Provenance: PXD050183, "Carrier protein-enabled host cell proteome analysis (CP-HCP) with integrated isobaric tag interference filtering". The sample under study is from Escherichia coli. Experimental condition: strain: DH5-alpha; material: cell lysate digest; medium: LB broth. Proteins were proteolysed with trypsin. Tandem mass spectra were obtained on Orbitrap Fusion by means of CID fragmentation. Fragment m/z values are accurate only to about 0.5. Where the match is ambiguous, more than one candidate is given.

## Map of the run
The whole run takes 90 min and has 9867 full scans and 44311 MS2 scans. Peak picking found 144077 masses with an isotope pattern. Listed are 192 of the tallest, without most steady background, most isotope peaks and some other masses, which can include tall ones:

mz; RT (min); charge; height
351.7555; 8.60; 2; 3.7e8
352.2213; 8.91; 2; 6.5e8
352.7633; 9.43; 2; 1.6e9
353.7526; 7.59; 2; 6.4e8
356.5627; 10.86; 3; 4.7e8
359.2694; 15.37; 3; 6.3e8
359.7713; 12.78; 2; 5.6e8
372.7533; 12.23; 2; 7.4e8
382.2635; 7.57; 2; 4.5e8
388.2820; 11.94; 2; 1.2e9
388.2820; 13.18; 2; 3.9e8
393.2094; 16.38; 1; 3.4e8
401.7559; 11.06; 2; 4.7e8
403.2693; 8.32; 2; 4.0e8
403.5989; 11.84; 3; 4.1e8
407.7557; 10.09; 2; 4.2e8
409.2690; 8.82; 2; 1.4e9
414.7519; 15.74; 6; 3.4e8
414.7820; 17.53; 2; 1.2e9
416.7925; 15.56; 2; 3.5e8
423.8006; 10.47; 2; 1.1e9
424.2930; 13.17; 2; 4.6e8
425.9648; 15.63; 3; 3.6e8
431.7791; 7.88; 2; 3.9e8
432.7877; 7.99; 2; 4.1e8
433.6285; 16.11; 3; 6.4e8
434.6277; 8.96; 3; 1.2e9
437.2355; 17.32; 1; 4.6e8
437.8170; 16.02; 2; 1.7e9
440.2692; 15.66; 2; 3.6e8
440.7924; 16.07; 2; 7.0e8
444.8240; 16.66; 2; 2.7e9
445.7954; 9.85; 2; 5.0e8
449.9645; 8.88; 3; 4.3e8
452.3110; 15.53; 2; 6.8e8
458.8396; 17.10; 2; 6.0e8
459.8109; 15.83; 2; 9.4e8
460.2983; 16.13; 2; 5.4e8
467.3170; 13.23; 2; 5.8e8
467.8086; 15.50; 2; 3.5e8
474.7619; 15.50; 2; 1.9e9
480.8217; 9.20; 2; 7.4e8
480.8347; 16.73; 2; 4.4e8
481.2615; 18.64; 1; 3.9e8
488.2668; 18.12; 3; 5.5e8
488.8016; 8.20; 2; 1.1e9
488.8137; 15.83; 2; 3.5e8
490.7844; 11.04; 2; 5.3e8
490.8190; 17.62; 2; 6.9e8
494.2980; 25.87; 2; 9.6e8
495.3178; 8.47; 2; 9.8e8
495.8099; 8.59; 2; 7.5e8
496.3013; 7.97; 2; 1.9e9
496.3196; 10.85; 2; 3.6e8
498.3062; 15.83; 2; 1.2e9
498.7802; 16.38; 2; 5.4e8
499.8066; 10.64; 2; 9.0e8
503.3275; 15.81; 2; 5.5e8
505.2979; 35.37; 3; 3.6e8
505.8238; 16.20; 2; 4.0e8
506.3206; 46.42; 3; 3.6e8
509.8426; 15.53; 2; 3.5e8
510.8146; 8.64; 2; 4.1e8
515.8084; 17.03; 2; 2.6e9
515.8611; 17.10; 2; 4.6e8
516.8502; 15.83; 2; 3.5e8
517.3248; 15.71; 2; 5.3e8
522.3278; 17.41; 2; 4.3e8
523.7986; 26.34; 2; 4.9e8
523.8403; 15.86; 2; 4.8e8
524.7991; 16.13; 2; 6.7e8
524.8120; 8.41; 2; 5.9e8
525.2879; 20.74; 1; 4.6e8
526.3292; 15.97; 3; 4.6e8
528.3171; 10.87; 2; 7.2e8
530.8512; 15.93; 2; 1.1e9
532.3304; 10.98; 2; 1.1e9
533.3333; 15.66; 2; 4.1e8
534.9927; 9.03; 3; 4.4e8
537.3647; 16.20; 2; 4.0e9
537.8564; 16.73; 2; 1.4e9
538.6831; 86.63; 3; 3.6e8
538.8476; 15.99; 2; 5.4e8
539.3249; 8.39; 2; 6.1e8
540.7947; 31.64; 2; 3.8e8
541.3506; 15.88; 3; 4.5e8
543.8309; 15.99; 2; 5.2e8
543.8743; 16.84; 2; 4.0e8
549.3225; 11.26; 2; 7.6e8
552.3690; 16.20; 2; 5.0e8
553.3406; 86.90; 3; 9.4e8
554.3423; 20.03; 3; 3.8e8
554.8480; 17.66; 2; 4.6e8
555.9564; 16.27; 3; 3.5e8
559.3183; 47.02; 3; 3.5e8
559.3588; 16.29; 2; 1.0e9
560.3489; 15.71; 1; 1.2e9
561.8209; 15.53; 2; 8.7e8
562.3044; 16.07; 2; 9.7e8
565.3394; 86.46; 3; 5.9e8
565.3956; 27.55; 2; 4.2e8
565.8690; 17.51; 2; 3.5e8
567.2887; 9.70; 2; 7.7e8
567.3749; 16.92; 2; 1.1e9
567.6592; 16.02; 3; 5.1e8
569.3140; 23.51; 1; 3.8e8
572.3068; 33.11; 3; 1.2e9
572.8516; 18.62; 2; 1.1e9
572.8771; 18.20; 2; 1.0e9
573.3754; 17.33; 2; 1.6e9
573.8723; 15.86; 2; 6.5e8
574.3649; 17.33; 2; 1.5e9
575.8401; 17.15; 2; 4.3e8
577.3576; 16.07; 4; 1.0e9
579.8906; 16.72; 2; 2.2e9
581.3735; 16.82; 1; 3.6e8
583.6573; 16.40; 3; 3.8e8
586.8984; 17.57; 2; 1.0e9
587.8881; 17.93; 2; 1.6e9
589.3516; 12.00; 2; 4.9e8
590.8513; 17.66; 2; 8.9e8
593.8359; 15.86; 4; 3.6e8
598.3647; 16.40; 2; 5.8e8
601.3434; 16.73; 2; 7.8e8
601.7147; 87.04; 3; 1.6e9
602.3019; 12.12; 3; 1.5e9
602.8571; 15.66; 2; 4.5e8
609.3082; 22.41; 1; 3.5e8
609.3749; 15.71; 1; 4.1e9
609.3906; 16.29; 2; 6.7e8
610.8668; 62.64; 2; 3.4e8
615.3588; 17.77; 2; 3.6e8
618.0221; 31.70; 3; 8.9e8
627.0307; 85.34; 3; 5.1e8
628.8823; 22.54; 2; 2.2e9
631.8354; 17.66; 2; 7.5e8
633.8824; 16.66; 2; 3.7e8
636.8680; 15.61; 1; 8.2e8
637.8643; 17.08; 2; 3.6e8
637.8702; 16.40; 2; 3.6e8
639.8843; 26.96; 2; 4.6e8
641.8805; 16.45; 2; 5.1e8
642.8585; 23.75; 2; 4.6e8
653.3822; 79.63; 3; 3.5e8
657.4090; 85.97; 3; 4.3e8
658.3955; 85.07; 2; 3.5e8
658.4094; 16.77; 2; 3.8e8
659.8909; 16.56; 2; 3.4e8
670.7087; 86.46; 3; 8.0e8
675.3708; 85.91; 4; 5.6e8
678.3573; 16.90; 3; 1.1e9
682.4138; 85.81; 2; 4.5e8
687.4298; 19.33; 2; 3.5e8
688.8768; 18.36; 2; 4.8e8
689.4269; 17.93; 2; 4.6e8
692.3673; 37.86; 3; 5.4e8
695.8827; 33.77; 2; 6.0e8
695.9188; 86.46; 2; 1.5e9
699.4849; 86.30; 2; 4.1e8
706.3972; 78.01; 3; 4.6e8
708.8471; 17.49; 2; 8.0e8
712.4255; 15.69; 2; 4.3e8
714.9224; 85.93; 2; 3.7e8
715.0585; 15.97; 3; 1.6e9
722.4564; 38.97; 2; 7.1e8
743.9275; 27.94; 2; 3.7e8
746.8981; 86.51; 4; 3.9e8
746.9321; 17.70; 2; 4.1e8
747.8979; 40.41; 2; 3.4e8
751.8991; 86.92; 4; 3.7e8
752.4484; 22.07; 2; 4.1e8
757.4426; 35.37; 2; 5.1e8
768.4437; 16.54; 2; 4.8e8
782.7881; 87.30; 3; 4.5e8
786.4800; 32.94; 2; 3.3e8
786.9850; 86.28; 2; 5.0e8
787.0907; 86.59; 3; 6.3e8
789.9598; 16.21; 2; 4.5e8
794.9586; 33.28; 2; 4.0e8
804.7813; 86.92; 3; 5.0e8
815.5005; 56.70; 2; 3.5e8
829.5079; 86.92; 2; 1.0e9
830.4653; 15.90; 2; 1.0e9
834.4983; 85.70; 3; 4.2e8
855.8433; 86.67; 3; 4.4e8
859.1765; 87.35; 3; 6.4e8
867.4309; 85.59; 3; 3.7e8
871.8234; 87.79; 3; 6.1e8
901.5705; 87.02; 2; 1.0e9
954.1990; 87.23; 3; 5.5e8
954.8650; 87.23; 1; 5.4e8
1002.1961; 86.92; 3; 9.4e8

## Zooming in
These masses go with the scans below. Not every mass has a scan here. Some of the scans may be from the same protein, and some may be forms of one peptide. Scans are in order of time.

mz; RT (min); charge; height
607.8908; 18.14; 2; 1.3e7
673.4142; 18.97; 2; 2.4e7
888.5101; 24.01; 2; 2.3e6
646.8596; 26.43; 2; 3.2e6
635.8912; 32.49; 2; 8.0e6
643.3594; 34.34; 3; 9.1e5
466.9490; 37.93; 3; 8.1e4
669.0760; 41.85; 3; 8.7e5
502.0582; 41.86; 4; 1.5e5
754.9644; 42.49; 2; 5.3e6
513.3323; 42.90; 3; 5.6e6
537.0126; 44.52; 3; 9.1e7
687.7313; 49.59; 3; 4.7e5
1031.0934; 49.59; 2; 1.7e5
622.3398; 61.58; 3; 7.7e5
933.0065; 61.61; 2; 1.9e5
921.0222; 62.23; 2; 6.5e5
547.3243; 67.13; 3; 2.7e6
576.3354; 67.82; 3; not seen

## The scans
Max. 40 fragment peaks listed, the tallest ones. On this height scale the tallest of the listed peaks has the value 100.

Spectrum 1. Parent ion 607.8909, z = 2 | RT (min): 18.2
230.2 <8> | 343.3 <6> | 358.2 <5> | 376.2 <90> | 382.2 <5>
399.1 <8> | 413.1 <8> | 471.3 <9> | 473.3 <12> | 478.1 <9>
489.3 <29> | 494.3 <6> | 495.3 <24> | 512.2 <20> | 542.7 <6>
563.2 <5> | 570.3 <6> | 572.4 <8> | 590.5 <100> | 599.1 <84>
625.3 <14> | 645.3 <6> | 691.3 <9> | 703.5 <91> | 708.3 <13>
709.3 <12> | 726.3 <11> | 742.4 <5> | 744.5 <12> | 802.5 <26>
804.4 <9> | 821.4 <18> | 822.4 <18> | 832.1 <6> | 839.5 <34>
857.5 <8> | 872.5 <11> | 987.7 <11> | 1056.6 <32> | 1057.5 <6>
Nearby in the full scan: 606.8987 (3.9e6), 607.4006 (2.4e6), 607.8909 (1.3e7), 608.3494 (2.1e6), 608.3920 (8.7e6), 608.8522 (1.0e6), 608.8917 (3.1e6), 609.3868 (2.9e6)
Proposed peptide: INGQVITIK(tmt)
Certainty: very strong
Competing matches: none close
From: Large ribosomal subunit protein uL6 (rplF, P0AG57)
Assigned peaks: 376.2 y1, 489.3 y2, 590.5 y3, 703.5 y4, 802.5 y5, 987.7 y7, 413.1 b4, 512.2 b5, 625.3 b6, 726.3 b7, 839.5 b8, 358.2 y1-18, 471.3 y2-18, 572.4 y3-18, 343.3 y4-18^2, 495.3 b5-17, 708.3 b7-18, 821.4 b8-18, 599.1 precursor-18^2

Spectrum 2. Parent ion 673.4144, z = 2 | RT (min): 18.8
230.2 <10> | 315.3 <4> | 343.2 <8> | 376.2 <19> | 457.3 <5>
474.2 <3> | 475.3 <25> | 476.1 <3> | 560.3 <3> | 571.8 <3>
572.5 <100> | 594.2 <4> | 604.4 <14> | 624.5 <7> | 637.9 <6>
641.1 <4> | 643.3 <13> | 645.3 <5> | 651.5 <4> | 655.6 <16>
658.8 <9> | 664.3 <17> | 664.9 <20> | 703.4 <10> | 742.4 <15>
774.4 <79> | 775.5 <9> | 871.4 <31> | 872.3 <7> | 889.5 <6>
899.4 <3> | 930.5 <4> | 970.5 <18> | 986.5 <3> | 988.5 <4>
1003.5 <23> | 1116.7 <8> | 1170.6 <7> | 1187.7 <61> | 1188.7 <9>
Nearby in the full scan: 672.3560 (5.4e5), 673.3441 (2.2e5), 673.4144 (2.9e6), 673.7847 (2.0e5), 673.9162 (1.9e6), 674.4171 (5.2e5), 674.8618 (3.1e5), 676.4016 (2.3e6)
Proposed peptide: (tmt)-LNDAVEVK(tmt)
Certainty: very strong
Competing matches: none close
From: Large ribosomal subunit protein uL6 (rplF, P0AG57)
Assigned peaks: 376.2 y1, 475.3 y2, 604.4 y3, 703.4 y4, 774.4 y5, 889.5 y6, 1003.5 y7, 343.2 b1, 572.5 b3, 643.3 b4, 742.4 b5, 871.4 b6, 970.5 b7, 986.5 y7-17, 315.3 a1, 664.3 precursor-18^2, 476.1 y2 13C, 775.5 y5 13C, 872.3 b6 13C

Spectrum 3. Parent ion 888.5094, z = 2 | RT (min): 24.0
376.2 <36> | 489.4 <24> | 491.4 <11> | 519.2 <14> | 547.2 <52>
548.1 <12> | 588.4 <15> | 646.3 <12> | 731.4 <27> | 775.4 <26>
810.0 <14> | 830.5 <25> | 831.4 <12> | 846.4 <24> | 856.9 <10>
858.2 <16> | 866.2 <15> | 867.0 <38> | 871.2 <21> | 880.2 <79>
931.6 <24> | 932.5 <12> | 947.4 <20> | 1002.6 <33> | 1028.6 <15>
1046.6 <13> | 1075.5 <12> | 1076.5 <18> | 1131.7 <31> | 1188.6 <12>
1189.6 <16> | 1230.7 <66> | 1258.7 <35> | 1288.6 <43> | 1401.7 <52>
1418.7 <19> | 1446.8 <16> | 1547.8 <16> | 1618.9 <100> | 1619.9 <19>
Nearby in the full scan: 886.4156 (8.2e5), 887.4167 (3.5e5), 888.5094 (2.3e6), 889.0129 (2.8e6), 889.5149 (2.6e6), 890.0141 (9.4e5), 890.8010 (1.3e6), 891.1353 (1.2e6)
Proposed peptide: (tmt)-EC(cam)PTQTEIVLK(tmt)
Certainty: very strong
Competing matches: none close
From: Large ribosomal subunit protein uL6 (rplF, P0AG57)
Assigned peaks: 376.2 y1, 489.4 y2, 588.4 y3, 830.5 y5, 931.6 y6, 519.2 b2, 1075.5 b7, 1188.6 b8, 491.4 a2, 831.4 y5 13C, 932.5 y6 13C

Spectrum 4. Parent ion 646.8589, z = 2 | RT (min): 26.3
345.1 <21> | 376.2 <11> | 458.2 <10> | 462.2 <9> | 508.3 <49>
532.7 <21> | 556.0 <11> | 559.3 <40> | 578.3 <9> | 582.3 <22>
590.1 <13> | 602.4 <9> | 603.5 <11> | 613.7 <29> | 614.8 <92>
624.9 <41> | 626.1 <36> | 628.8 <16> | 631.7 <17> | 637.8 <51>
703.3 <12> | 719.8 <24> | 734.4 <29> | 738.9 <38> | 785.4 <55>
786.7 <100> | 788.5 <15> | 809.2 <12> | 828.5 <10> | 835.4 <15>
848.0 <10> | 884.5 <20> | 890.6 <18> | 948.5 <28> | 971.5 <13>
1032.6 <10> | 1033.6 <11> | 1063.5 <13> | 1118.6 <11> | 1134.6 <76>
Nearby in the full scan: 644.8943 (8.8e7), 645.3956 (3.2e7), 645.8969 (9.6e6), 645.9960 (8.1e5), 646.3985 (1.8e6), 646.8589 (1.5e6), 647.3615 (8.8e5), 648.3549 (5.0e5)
Proposed peptide: (tmt)-DLTPEVSFR
Certainty: very strong
Competing matches: none close
From: Anaerobic dimethyl sulfoxide reductase chain B (dmsB, P18776)
Assigned peaks: 508.3 y4, 734.4 y6, 835.4 y7, 948.5 y8, 345.1 b1, 458.2 b2, 559.3 b3, 785.4 b5, 884.5 b6, 971.5 b7, 1118.6 b8, 637.8 precursor-18^2

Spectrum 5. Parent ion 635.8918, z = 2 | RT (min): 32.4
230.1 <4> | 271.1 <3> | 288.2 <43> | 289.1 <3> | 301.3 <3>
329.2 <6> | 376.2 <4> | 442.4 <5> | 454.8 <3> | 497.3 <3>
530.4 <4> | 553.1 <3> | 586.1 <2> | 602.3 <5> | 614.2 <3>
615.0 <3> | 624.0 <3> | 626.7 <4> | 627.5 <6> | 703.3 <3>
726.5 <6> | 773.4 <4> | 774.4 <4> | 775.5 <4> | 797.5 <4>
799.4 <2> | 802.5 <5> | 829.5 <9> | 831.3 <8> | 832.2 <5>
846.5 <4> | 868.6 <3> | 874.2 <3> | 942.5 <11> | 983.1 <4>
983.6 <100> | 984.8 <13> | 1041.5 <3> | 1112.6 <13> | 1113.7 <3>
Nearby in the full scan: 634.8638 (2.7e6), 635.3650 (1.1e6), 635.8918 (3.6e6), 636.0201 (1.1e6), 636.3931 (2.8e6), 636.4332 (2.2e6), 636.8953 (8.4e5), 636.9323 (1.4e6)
Proposed peptide: (tmt)-VIGQVAADLR
Certainty: very strong
Competing matches: none close
From: Large ribosomal subunit protein uL6 (rplF, P0AG57)
Assigned peaks: 288.2 y2, 829.5 y8, 942.5 y9, 329.2 b1, 442.4 b2, 726.5 b5, 797.5 b6, 868.6 b7, 983.6 b8, 271.1 y2-17, 301.3 a1

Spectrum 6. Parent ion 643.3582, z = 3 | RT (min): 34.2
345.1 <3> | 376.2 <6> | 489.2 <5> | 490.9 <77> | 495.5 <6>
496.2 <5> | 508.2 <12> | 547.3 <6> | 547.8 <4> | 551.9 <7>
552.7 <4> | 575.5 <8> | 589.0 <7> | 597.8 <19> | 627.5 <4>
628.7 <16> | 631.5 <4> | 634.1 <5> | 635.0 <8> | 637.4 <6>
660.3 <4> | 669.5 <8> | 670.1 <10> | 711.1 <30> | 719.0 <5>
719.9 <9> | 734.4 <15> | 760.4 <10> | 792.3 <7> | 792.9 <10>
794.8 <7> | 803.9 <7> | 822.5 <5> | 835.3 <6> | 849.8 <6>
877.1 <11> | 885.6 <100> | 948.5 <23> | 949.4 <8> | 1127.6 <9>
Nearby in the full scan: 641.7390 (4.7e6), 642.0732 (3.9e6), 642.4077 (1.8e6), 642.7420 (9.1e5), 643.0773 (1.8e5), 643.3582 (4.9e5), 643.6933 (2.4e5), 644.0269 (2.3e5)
Compared with scan 4, the neutral mass is about 635.35 Da heavier. The peaks in common include that scan's b1, y6, y7 and y8.
Proposed peptide: (tmt)-DYK(tmt)DLTPEVSFR
Certainty: very strong
Competing matches: none close
From: Anaerobic dimethyl sulfoxide reductase chain B (dmsB, P18776)
Assigned peaks: 734.4 y6, 835.3 y7, 948.5 y8, 792.9 y11^2, 345.1 b1, 490.9 b4^2, 547.3 b5^2, 597.8 b6^2, 760.4 b9^2, 803.9 b10^2, 508.2 y4 or b2, 711.1 y10^2 or b8^2, 949.4 y8 13C

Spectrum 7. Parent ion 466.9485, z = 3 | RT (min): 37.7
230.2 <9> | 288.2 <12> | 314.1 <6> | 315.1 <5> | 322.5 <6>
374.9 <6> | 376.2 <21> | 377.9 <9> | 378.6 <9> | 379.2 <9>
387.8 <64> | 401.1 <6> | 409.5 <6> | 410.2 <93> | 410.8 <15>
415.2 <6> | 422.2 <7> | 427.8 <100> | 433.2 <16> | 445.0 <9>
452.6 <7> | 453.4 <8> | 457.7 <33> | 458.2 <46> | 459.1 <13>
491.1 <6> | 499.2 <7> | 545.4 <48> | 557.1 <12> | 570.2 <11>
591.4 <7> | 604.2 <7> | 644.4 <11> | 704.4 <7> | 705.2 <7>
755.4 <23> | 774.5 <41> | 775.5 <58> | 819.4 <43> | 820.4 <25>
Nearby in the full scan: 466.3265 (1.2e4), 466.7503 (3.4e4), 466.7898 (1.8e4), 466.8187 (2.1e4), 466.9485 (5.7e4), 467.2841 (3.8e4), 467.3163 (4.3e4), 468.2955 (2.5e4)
Proposed peptide: (tmt)-QVIGQVAADLR
Certainty: strong
Competing matches: none close
From: Large ribosomal subunit protein uL6 (rplF, P0AG57)
Assigned peaks: 288.2 y2, 545.4 y5, 644.4 y6, 415.2 y8^2, 570.2 b3, 755.4 b5, 378.6 b5^2, 427.8 b6^2

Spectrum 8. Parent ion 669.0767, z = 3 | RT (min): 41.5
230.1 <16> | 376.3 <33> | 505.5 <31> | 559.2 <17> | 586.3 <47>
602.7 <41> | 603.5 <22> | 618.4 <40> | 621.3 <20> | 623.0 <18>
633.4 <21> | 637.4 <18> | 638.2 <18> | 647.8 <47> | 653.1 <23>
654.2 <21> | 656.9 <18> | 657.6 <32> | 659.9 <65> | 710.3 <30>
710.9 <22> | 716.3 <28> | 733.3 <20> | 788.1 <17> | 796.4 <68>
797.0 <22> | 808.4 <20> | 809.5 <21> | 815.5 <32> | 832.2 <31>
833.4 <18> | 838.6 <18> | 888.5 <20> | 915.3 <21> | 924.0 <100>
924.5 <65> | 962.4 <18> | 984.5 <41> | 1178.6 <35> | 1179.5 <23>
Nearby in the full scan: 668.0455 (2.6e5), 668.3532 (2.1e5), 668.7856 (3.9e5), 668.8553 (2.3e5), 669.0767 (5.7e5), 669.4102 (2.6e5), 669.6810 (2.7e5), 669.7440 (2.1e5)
Proposed peptide: (tmt)-QIDLAPEEFK(tmt)K(tmt)
Certainty: very strong
Competing matches: none close
From: Putative lipoprotein AcfD homolog (yghJ, P0CK95)
Assigned peaks: 376.3 y1, 505.5 y4^2, 618.4 y6^2, 710.3 y8^2, 586.3 b3, 815.5 b10^2

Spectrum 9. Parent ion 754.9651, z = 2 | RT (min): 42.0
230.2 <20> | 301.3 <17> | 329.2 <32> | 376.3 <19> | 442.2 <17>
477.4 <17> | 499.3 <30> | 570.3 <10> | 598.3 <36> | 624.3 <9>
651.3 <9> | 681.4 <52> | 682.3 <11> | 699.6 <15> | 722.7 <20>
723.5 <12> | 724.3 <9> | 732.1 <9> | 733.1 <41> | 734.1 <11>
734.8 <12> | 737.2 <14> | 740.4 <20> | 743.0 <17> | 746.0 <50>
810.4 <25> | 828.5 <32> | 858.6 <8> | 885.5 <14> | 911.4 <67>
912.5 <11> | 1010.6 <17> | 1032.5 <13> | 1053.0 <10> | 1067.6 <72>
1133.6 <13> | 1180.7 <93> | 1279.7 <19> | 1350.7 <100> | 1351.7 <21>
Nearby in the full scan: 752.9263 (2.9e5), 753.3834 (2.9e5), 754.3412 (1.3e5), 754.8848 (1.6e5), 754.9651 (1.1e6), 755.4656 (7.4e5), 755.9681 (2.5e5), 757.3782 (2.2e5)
Proposed peptide: (tmt)-VIGVTEGFTK(tmt)
Certainty: very strong
Competing matches: none close
From: Large ribosomal subunit protein uL6 (rplF, P0AG57)
Assigned peaks: 376.3 y1, 477.4 y2, 624.3 y3, 681.4 y4, 810.4 y5, 911.4 y6, 1010.6 y7, 1067.6 y8, 1180.7 y9, 329.2 b1, 442.2 b2, 499.3 b3, 598.3 b4, 699.6 b5, 828.5 b6, 885.5 b7, 1032.5 b8, 1133.6 b9, 301.3 a1, 570.3 a4, 746.0 precursor-18^2, 682.3 y4 13C, 912.5 y6 13C

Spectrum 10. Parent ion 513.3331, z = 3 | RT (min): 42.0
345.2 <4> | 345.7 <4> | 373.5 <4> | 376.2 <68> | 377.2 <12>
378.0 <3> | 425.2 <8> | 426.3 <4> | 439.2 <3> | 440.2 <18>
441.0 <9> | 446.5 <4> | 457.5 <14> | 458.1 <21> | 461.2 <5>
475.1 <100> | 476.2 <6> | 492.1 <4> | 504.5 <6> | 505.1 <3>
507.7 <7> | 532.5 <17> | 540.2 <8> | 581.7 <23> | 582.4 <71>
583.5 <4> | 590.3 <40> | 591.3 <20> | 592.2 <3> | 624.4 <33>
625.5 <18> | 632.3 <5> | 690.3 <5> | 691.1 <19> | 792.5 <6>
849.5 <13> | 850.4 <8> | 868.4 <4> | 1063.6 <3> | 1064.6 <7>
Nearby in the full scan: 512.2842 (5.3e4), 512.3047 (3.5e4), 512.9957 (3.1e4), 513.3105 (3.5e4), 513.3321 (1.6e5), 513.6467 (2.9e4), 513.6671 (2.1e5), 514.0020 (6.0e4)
Proposed peptide: (tmt)-PVVVPAGVDVK(tmt)
Certainty: very strong
Competing matches: none close
From: Large ribosomal subunit protein uL6 (rplF, P0AG57)
Assigned peaks: 376.2 y1, 590.3 y3, 345.2 y4^2, 457.5 y7^2, 426.3 b2, 624.4 b4, 792.5 b6, 849.5 b7, 425.2 b7^2, 1063.6 b9, 532.5 b9^2, 581.7 b10^2, 475.1 b8^2 or y2, 377.2 y1 13C, 591.3 y3 13C, 625.5 b4 13C, 850.4 b7 13C

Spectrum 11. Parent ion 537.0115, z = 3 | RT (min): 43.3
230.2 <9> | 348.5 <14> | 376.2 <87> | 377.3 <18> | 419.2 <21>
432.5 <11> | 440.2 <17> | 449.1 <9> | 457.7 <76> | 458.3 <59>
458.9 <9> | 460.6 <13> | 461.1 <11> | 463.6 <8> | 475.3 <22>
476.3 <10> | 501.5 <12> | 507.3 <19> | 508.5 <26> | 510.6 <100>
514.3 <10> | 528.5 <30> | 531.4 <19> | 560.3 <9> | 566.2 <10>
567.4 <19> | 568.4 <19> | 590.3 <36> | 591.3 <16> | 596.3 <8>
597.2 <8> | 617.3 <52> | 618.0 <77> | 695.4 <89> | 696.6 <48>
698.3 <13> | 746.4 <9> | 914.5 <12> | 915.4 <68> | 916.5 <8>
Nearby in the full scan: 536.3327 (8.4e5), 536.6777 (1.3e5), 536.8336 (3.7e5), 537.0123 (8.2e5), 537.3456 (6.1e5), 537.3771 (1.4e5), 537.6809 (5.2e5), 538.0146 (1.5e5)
Relative to scan 10, the neutral mass is about 71.04 Da heavier. Recurring here: that scan's y1, y3 and y7^2. Moved by the same mass, divided by the ion's charge: scan 10's b4 to 695.4 (b5 here), b7^2 to 460.6 (b8^2 here), b10^2 to 617.3 (b11^2 here).
Proposed peptide: (tmt)-APVVVPAGVDVK(tmt)
Certainty: very strong
Competing matches: none close
From: Large ribosomal subunit protein uL6 (rplF, P0AG57)
Assigned peaks: 376.2 y1, 475.3 y2, 590.3 y3, 746.4 y5, 914.5 y7, 457.7 y7^2, 507.3 y8^2, 596.3 b4, 695.4 b5, 432.5 b7^2, 460.6 b8^2, 510.6 b9^2, 617.3 b11^2, 501.5 b9-18^2, 377.3 y1 13C, 591.3 y3 13C, 696.6 b5 13C

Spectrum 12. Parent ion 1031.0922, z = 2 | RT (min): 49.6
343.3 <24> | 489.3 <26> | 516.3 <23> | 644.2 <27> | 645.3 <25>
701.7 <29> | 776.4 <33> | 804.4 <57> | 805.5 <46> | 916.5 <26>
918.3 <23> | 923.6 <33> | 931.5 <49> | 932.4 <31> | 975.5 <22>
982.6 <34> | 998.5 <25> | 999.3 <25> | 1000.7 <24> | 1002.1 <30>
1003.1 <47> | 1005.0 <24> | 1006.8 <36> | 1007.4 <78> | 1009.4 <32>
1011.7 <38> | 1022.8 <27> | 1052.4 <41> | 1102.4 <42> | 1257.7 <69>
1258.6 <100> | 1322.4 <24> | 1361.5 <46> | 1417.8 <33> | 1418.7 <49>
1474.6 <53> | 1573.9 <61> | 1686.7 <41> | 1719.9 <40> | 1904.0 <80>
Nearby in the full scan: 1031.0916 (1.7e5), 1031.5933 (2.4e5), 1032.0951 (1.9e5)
Against scan 3, the neutral mass is about 285.17 Da heavier. The peaks in common include scan 3's y2 and y6. Moved by the same mass: that scan's b2 to 804.4 (b5 here).
Proposed peptide: (tmt)-ITAEC(cam)PTQTEIVLK(tmt)
Certainty: very strong
Competing matches: none close
From: Large ribosomal subunit protein uL6 (rplF, P0AG57)
Assigned peaks: 489.3 y2, 701.7 y4, 931.5 y6, 1257.7 y9, 1417.8 y10, 343.3 b1, 644.2 b4, 804.4 b5, 776.4 a5, 1022.8 precursor-17^2, 932.4 y6 13C

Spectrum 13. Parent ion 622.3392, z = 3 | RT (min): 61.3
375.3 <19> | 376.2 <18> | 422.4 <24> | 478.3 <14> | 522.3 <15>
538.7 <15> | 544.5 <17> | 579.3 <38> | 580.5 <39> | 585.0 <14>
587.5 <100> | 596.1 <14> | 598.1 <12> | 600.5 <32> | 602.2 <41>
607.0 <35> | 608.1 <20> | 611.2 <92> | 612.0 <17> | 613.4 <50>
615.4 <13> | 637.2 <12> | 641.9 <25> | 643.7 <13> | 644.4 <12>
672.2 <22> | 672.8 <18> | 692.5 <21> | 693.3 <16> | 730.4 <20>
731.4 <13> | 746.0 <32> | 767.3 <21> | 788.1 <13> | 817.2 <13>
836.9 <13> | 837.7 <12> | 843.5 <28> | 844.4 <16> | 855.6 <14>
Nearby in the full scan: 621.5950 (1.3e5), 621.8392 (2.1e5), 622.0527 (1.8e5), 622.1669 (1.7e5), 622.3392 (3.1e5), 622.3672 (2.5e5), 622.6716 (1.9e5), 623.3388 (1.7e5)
Proposed peptide: (tmt)-ETAQAISNELGFTVR
Certainty: strong
Competing matches: none close
From: DNA-binding transcriptional repressor YiaJ (yiaJ, P37671)
Assigned peaks: 375.3 y3, 522.3 y4, 579.3 y5, 692.5 y6, 730.4 b5, 843.5 b6, 587.5 b9^2, 746.0 b12^2, 844.4 b6 13C

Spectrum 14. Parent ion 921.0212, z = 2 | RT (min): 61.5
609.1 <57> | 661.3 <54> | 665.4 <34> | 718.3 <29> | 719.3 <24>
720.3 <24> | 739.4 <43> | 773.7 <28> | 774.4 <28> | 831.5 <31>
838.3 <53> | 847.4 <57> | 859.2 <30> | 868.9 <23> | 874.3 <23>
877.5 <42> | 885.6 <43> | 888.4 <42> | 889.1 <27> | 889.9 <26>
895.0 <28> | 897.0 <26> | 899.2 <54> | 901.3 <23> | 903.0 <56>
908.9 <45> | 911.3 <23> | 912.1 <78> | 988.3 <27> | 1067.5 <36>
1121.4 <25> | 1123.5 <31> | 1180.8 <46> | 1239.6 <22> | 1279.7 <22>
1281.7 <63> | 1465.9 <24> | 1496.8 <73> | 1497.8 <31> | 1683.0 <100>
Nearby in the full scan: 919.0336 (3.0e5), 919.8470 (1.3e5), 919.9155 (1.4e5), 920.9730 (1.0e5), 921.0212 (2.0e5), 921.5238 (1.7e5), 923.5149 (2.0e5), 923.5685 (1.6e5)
Compared with scan 9, this peptide measures about 332.11 Da heavier. Recurring here: scan 9's y6, y8 and y9. Shifted by that mass: that scan's b1 to 661.3 (b4 here), b2 to 774.4 (b5 here), b3 to 831.5 (b6 here), b9 to 1465.9 (b12 here).
Proposed peptide: (tmt)-NSMVIGVTEGFTK(tmt)
Certainty: very strong
Competing matches: none close
From: Large ribosomal subunit protein uL6 (rplF, P0AG57)
Assigned peaks: 911.3 y6, 1067.5 y8, 1180.8 y9, 1279.7 y10, 1497.8 y12, 661.3 b4, 774.4 b5, 831.5 b6, 1465.9 b12, 912.1 precursor-18^2

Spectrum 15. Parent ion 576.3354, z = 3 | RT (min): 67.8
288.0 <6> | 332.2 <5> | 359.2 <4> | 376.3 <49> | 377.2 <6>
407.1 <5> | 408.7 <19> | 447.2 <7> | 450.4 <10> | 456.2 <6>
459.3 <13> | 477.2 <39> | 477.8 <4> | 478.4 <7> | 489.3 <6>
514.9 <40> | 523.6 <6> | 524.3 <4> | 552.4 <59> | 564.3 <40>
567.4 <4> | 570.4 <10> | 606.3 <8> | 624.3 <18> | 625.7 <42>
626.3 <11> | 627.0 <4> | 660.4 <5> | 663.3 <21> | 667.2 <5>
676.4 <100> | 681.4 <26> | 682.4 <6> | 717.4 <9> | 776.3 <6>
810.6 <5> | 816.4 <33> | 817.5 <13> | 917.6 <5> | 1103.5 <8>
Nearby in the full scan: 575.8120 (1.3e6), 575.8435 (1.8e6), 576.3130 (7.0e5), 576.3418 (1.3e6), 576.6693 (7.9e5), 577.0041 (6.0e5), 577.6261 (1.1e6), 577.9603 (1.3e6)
Compared with scan 9, the neutral mass is about 218.07 Da heavier. Shared peaks include scan 9's y1, y2, y3 and y4. Shifted by that mass: scan 9's b2 to 660.4 (b4 here), b3 to 717.4 (b5 here), b4 to 816.4 (b6 here), b5 to 917.6 (b7 here), b7 to 1103.5 (b9 here).
Proposed peptide: (tmt)-SMVIGVTEGFTK(tmt)
Certainty: very strong
Competing matches: none close
From: Large ribosomal subunit protein uL6 (rplF, P0AG57)
Assigned peaks: 376.3 y1, 477.2 y2, 624.3 y3, 681.4 y4, 456.2 y6^2, 660.4 b4, 717.4 b5, 816.4 b6, 408.7 b6^2, 917.6 b7, 524.3 b8^2, 1103.5 b9, 552.4 b9^2, 625.7 b10^2, 676.4 b11^2, 606.3 y3-18, 663.3 y4-18, 447.2 y6-18^2, 450.4 b7-18^2, 514.9 b8-18^2, 667.2 b11-18^2, 459.3 b7^2 or y2-18, 570.4 precursor-18^3, 377.2 y1 13C, 682.4 y4 13C, 817.5 b6 13C

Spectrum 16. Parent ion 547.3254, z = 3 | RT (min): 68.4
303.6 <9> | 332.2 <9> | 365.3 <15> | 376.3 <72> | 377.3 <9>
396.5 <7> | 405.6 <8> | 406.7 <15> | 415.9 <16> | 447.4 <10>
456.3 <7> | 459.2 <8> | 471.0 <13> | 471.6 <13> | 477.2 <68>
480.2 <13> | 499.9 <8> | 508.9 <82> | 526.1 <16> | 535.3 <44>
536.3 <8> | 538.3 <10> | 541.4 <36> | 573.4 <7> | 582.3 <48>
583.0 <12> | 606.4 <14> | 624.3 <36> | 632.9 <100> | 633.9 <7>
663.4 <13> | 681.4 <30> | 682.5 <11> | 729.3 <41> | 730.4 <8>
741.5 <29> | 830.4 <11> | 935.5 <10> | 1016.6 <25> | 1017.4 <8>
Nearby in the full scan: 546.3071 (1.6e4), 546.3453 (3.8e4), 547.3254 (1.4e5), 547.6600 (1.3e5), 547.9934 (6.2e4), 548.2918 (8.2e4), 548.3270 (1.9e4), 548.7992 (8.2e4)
Compared with scan 15, the neutral mass is about 87.03 Da lighter. Recurring here: that scan's y1, y2, y3, y4 and y6^2. Shifted by that mass, divided by the ion's charge: that scan's b4 to 573.4 (b3 here), b6 to 729.3 (b5 here), b6^2 to 365.3 (b5^2 here), b7 to 830.4 (b6 here), b9 to 1016.6 (b8 here).
Proposed peptide: (tmt)-MVIGVTEGFTK(tmt)
Certainty: very strong
Competing matches: none close
From: Large ribosomal subunit protein uL6 (rplF, P0AG57)
Assigned peaks: 376.3 y1, 477.2 y2, 624.3 y3, 681.4 y4, 405.6 y5^2, 456.3 y6^2, 573.4 b3, 729.3 b5, 365.3 b5^2, 830.4 b6, 415.9 b6^2, 480.2 b7^2, 1016.6 b8, 508.9 b8^2, 582.3 b9^2, 632.9 b10^2, 459.2 y2-18, 606.4 y3-18, 663.4 y4-18, 447.4 y6-18^2, 406.7 b6-18^2, 499.9 b8-18^2, 541.4 precursor-18^3, 377.3 y1 13C, 682.5 y4 13C, 730.4 b5 13C, 1017.4 b8 13C

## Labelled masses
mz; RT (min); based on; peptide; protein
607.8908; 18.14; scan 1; INGQVITIK(tmt); rplF
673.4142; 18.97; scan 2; (tmt)-LNDAVEVK(tmt); rplF
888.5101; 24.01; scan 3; (tmt)-EC(cam)PTQTEIVLK(tmt); rplF
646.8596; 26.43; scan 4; (tmt)-DLTPEVSFR; dmsB
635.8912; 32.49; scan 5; (tmt)-VIGQVAADLR; rplF
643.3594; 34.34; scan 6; (tmt)-DYK(tmt)DLTPEVSFR; dmsB
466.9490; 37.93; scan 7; (tmt)-QVIGQVAADLR; rplF
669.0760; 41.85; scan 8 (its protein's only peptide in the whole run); (tmt)-QIDLAPEEFK(tmt)K(tmt); yghJ (rests on one peptide)
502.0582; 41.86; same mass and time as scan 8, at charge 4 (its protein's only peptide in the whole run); (tmt)-QIDLAPEEFK(tmt)K(tmt); yghJ (rests on one peptide)
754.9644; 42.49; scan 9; (tmt)-VIGVTEGFTK(tmt); rplF
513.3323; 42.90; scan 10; (tmt)-PVVVPAGVDVK(tmt); rplF
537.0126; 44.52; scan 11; (tmt)-APVVVPAGVDVK(tmt); rplF
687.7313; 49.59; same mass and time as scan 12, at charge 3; (tmt)-ITAEC(cam)PTQTEIVLK(tmt); rplF
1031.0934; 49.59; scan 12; (tmt)-ITAEC(cam)PTQTEIVLK(tmt); rplF
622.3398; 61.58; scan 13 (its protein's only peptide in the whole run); (tmt)-ETAQAISNELGFTVR; yiaJ (rests on one peptide)
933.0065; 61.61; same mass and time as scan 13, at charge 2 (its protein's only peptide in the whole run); (tmt)-ETAQAISNELGFTVR; yiaJ (rests on one peptide)
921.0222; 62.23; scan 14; (tmt)-NSMVIGVTEGFTK(tmt); rplF
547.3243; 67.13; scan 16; (tmt)-MVIGVTEGFTK(tmt); rplF
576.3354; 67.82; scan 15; (tmt)-SMVIGVTEGFTK(tmt); rplF

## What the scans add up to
- Scans 1, 2, 3, 5, 7, 9, 10, 11, 12, 14, 15 and 16: 12 peptides of Large ribosomal subunit protein uL6 (rplF, P0AG57). These scans cover residues 7-27, 37-44, 73-85, 121-134 and 139-149 of its 177 residues.
- Scans 4 and 6: 2 peptides of Anaerobic dimethyl sulfoxide reductase chain B (dmsB, P18776). These scans cover residues 26-37 of its 205 residues.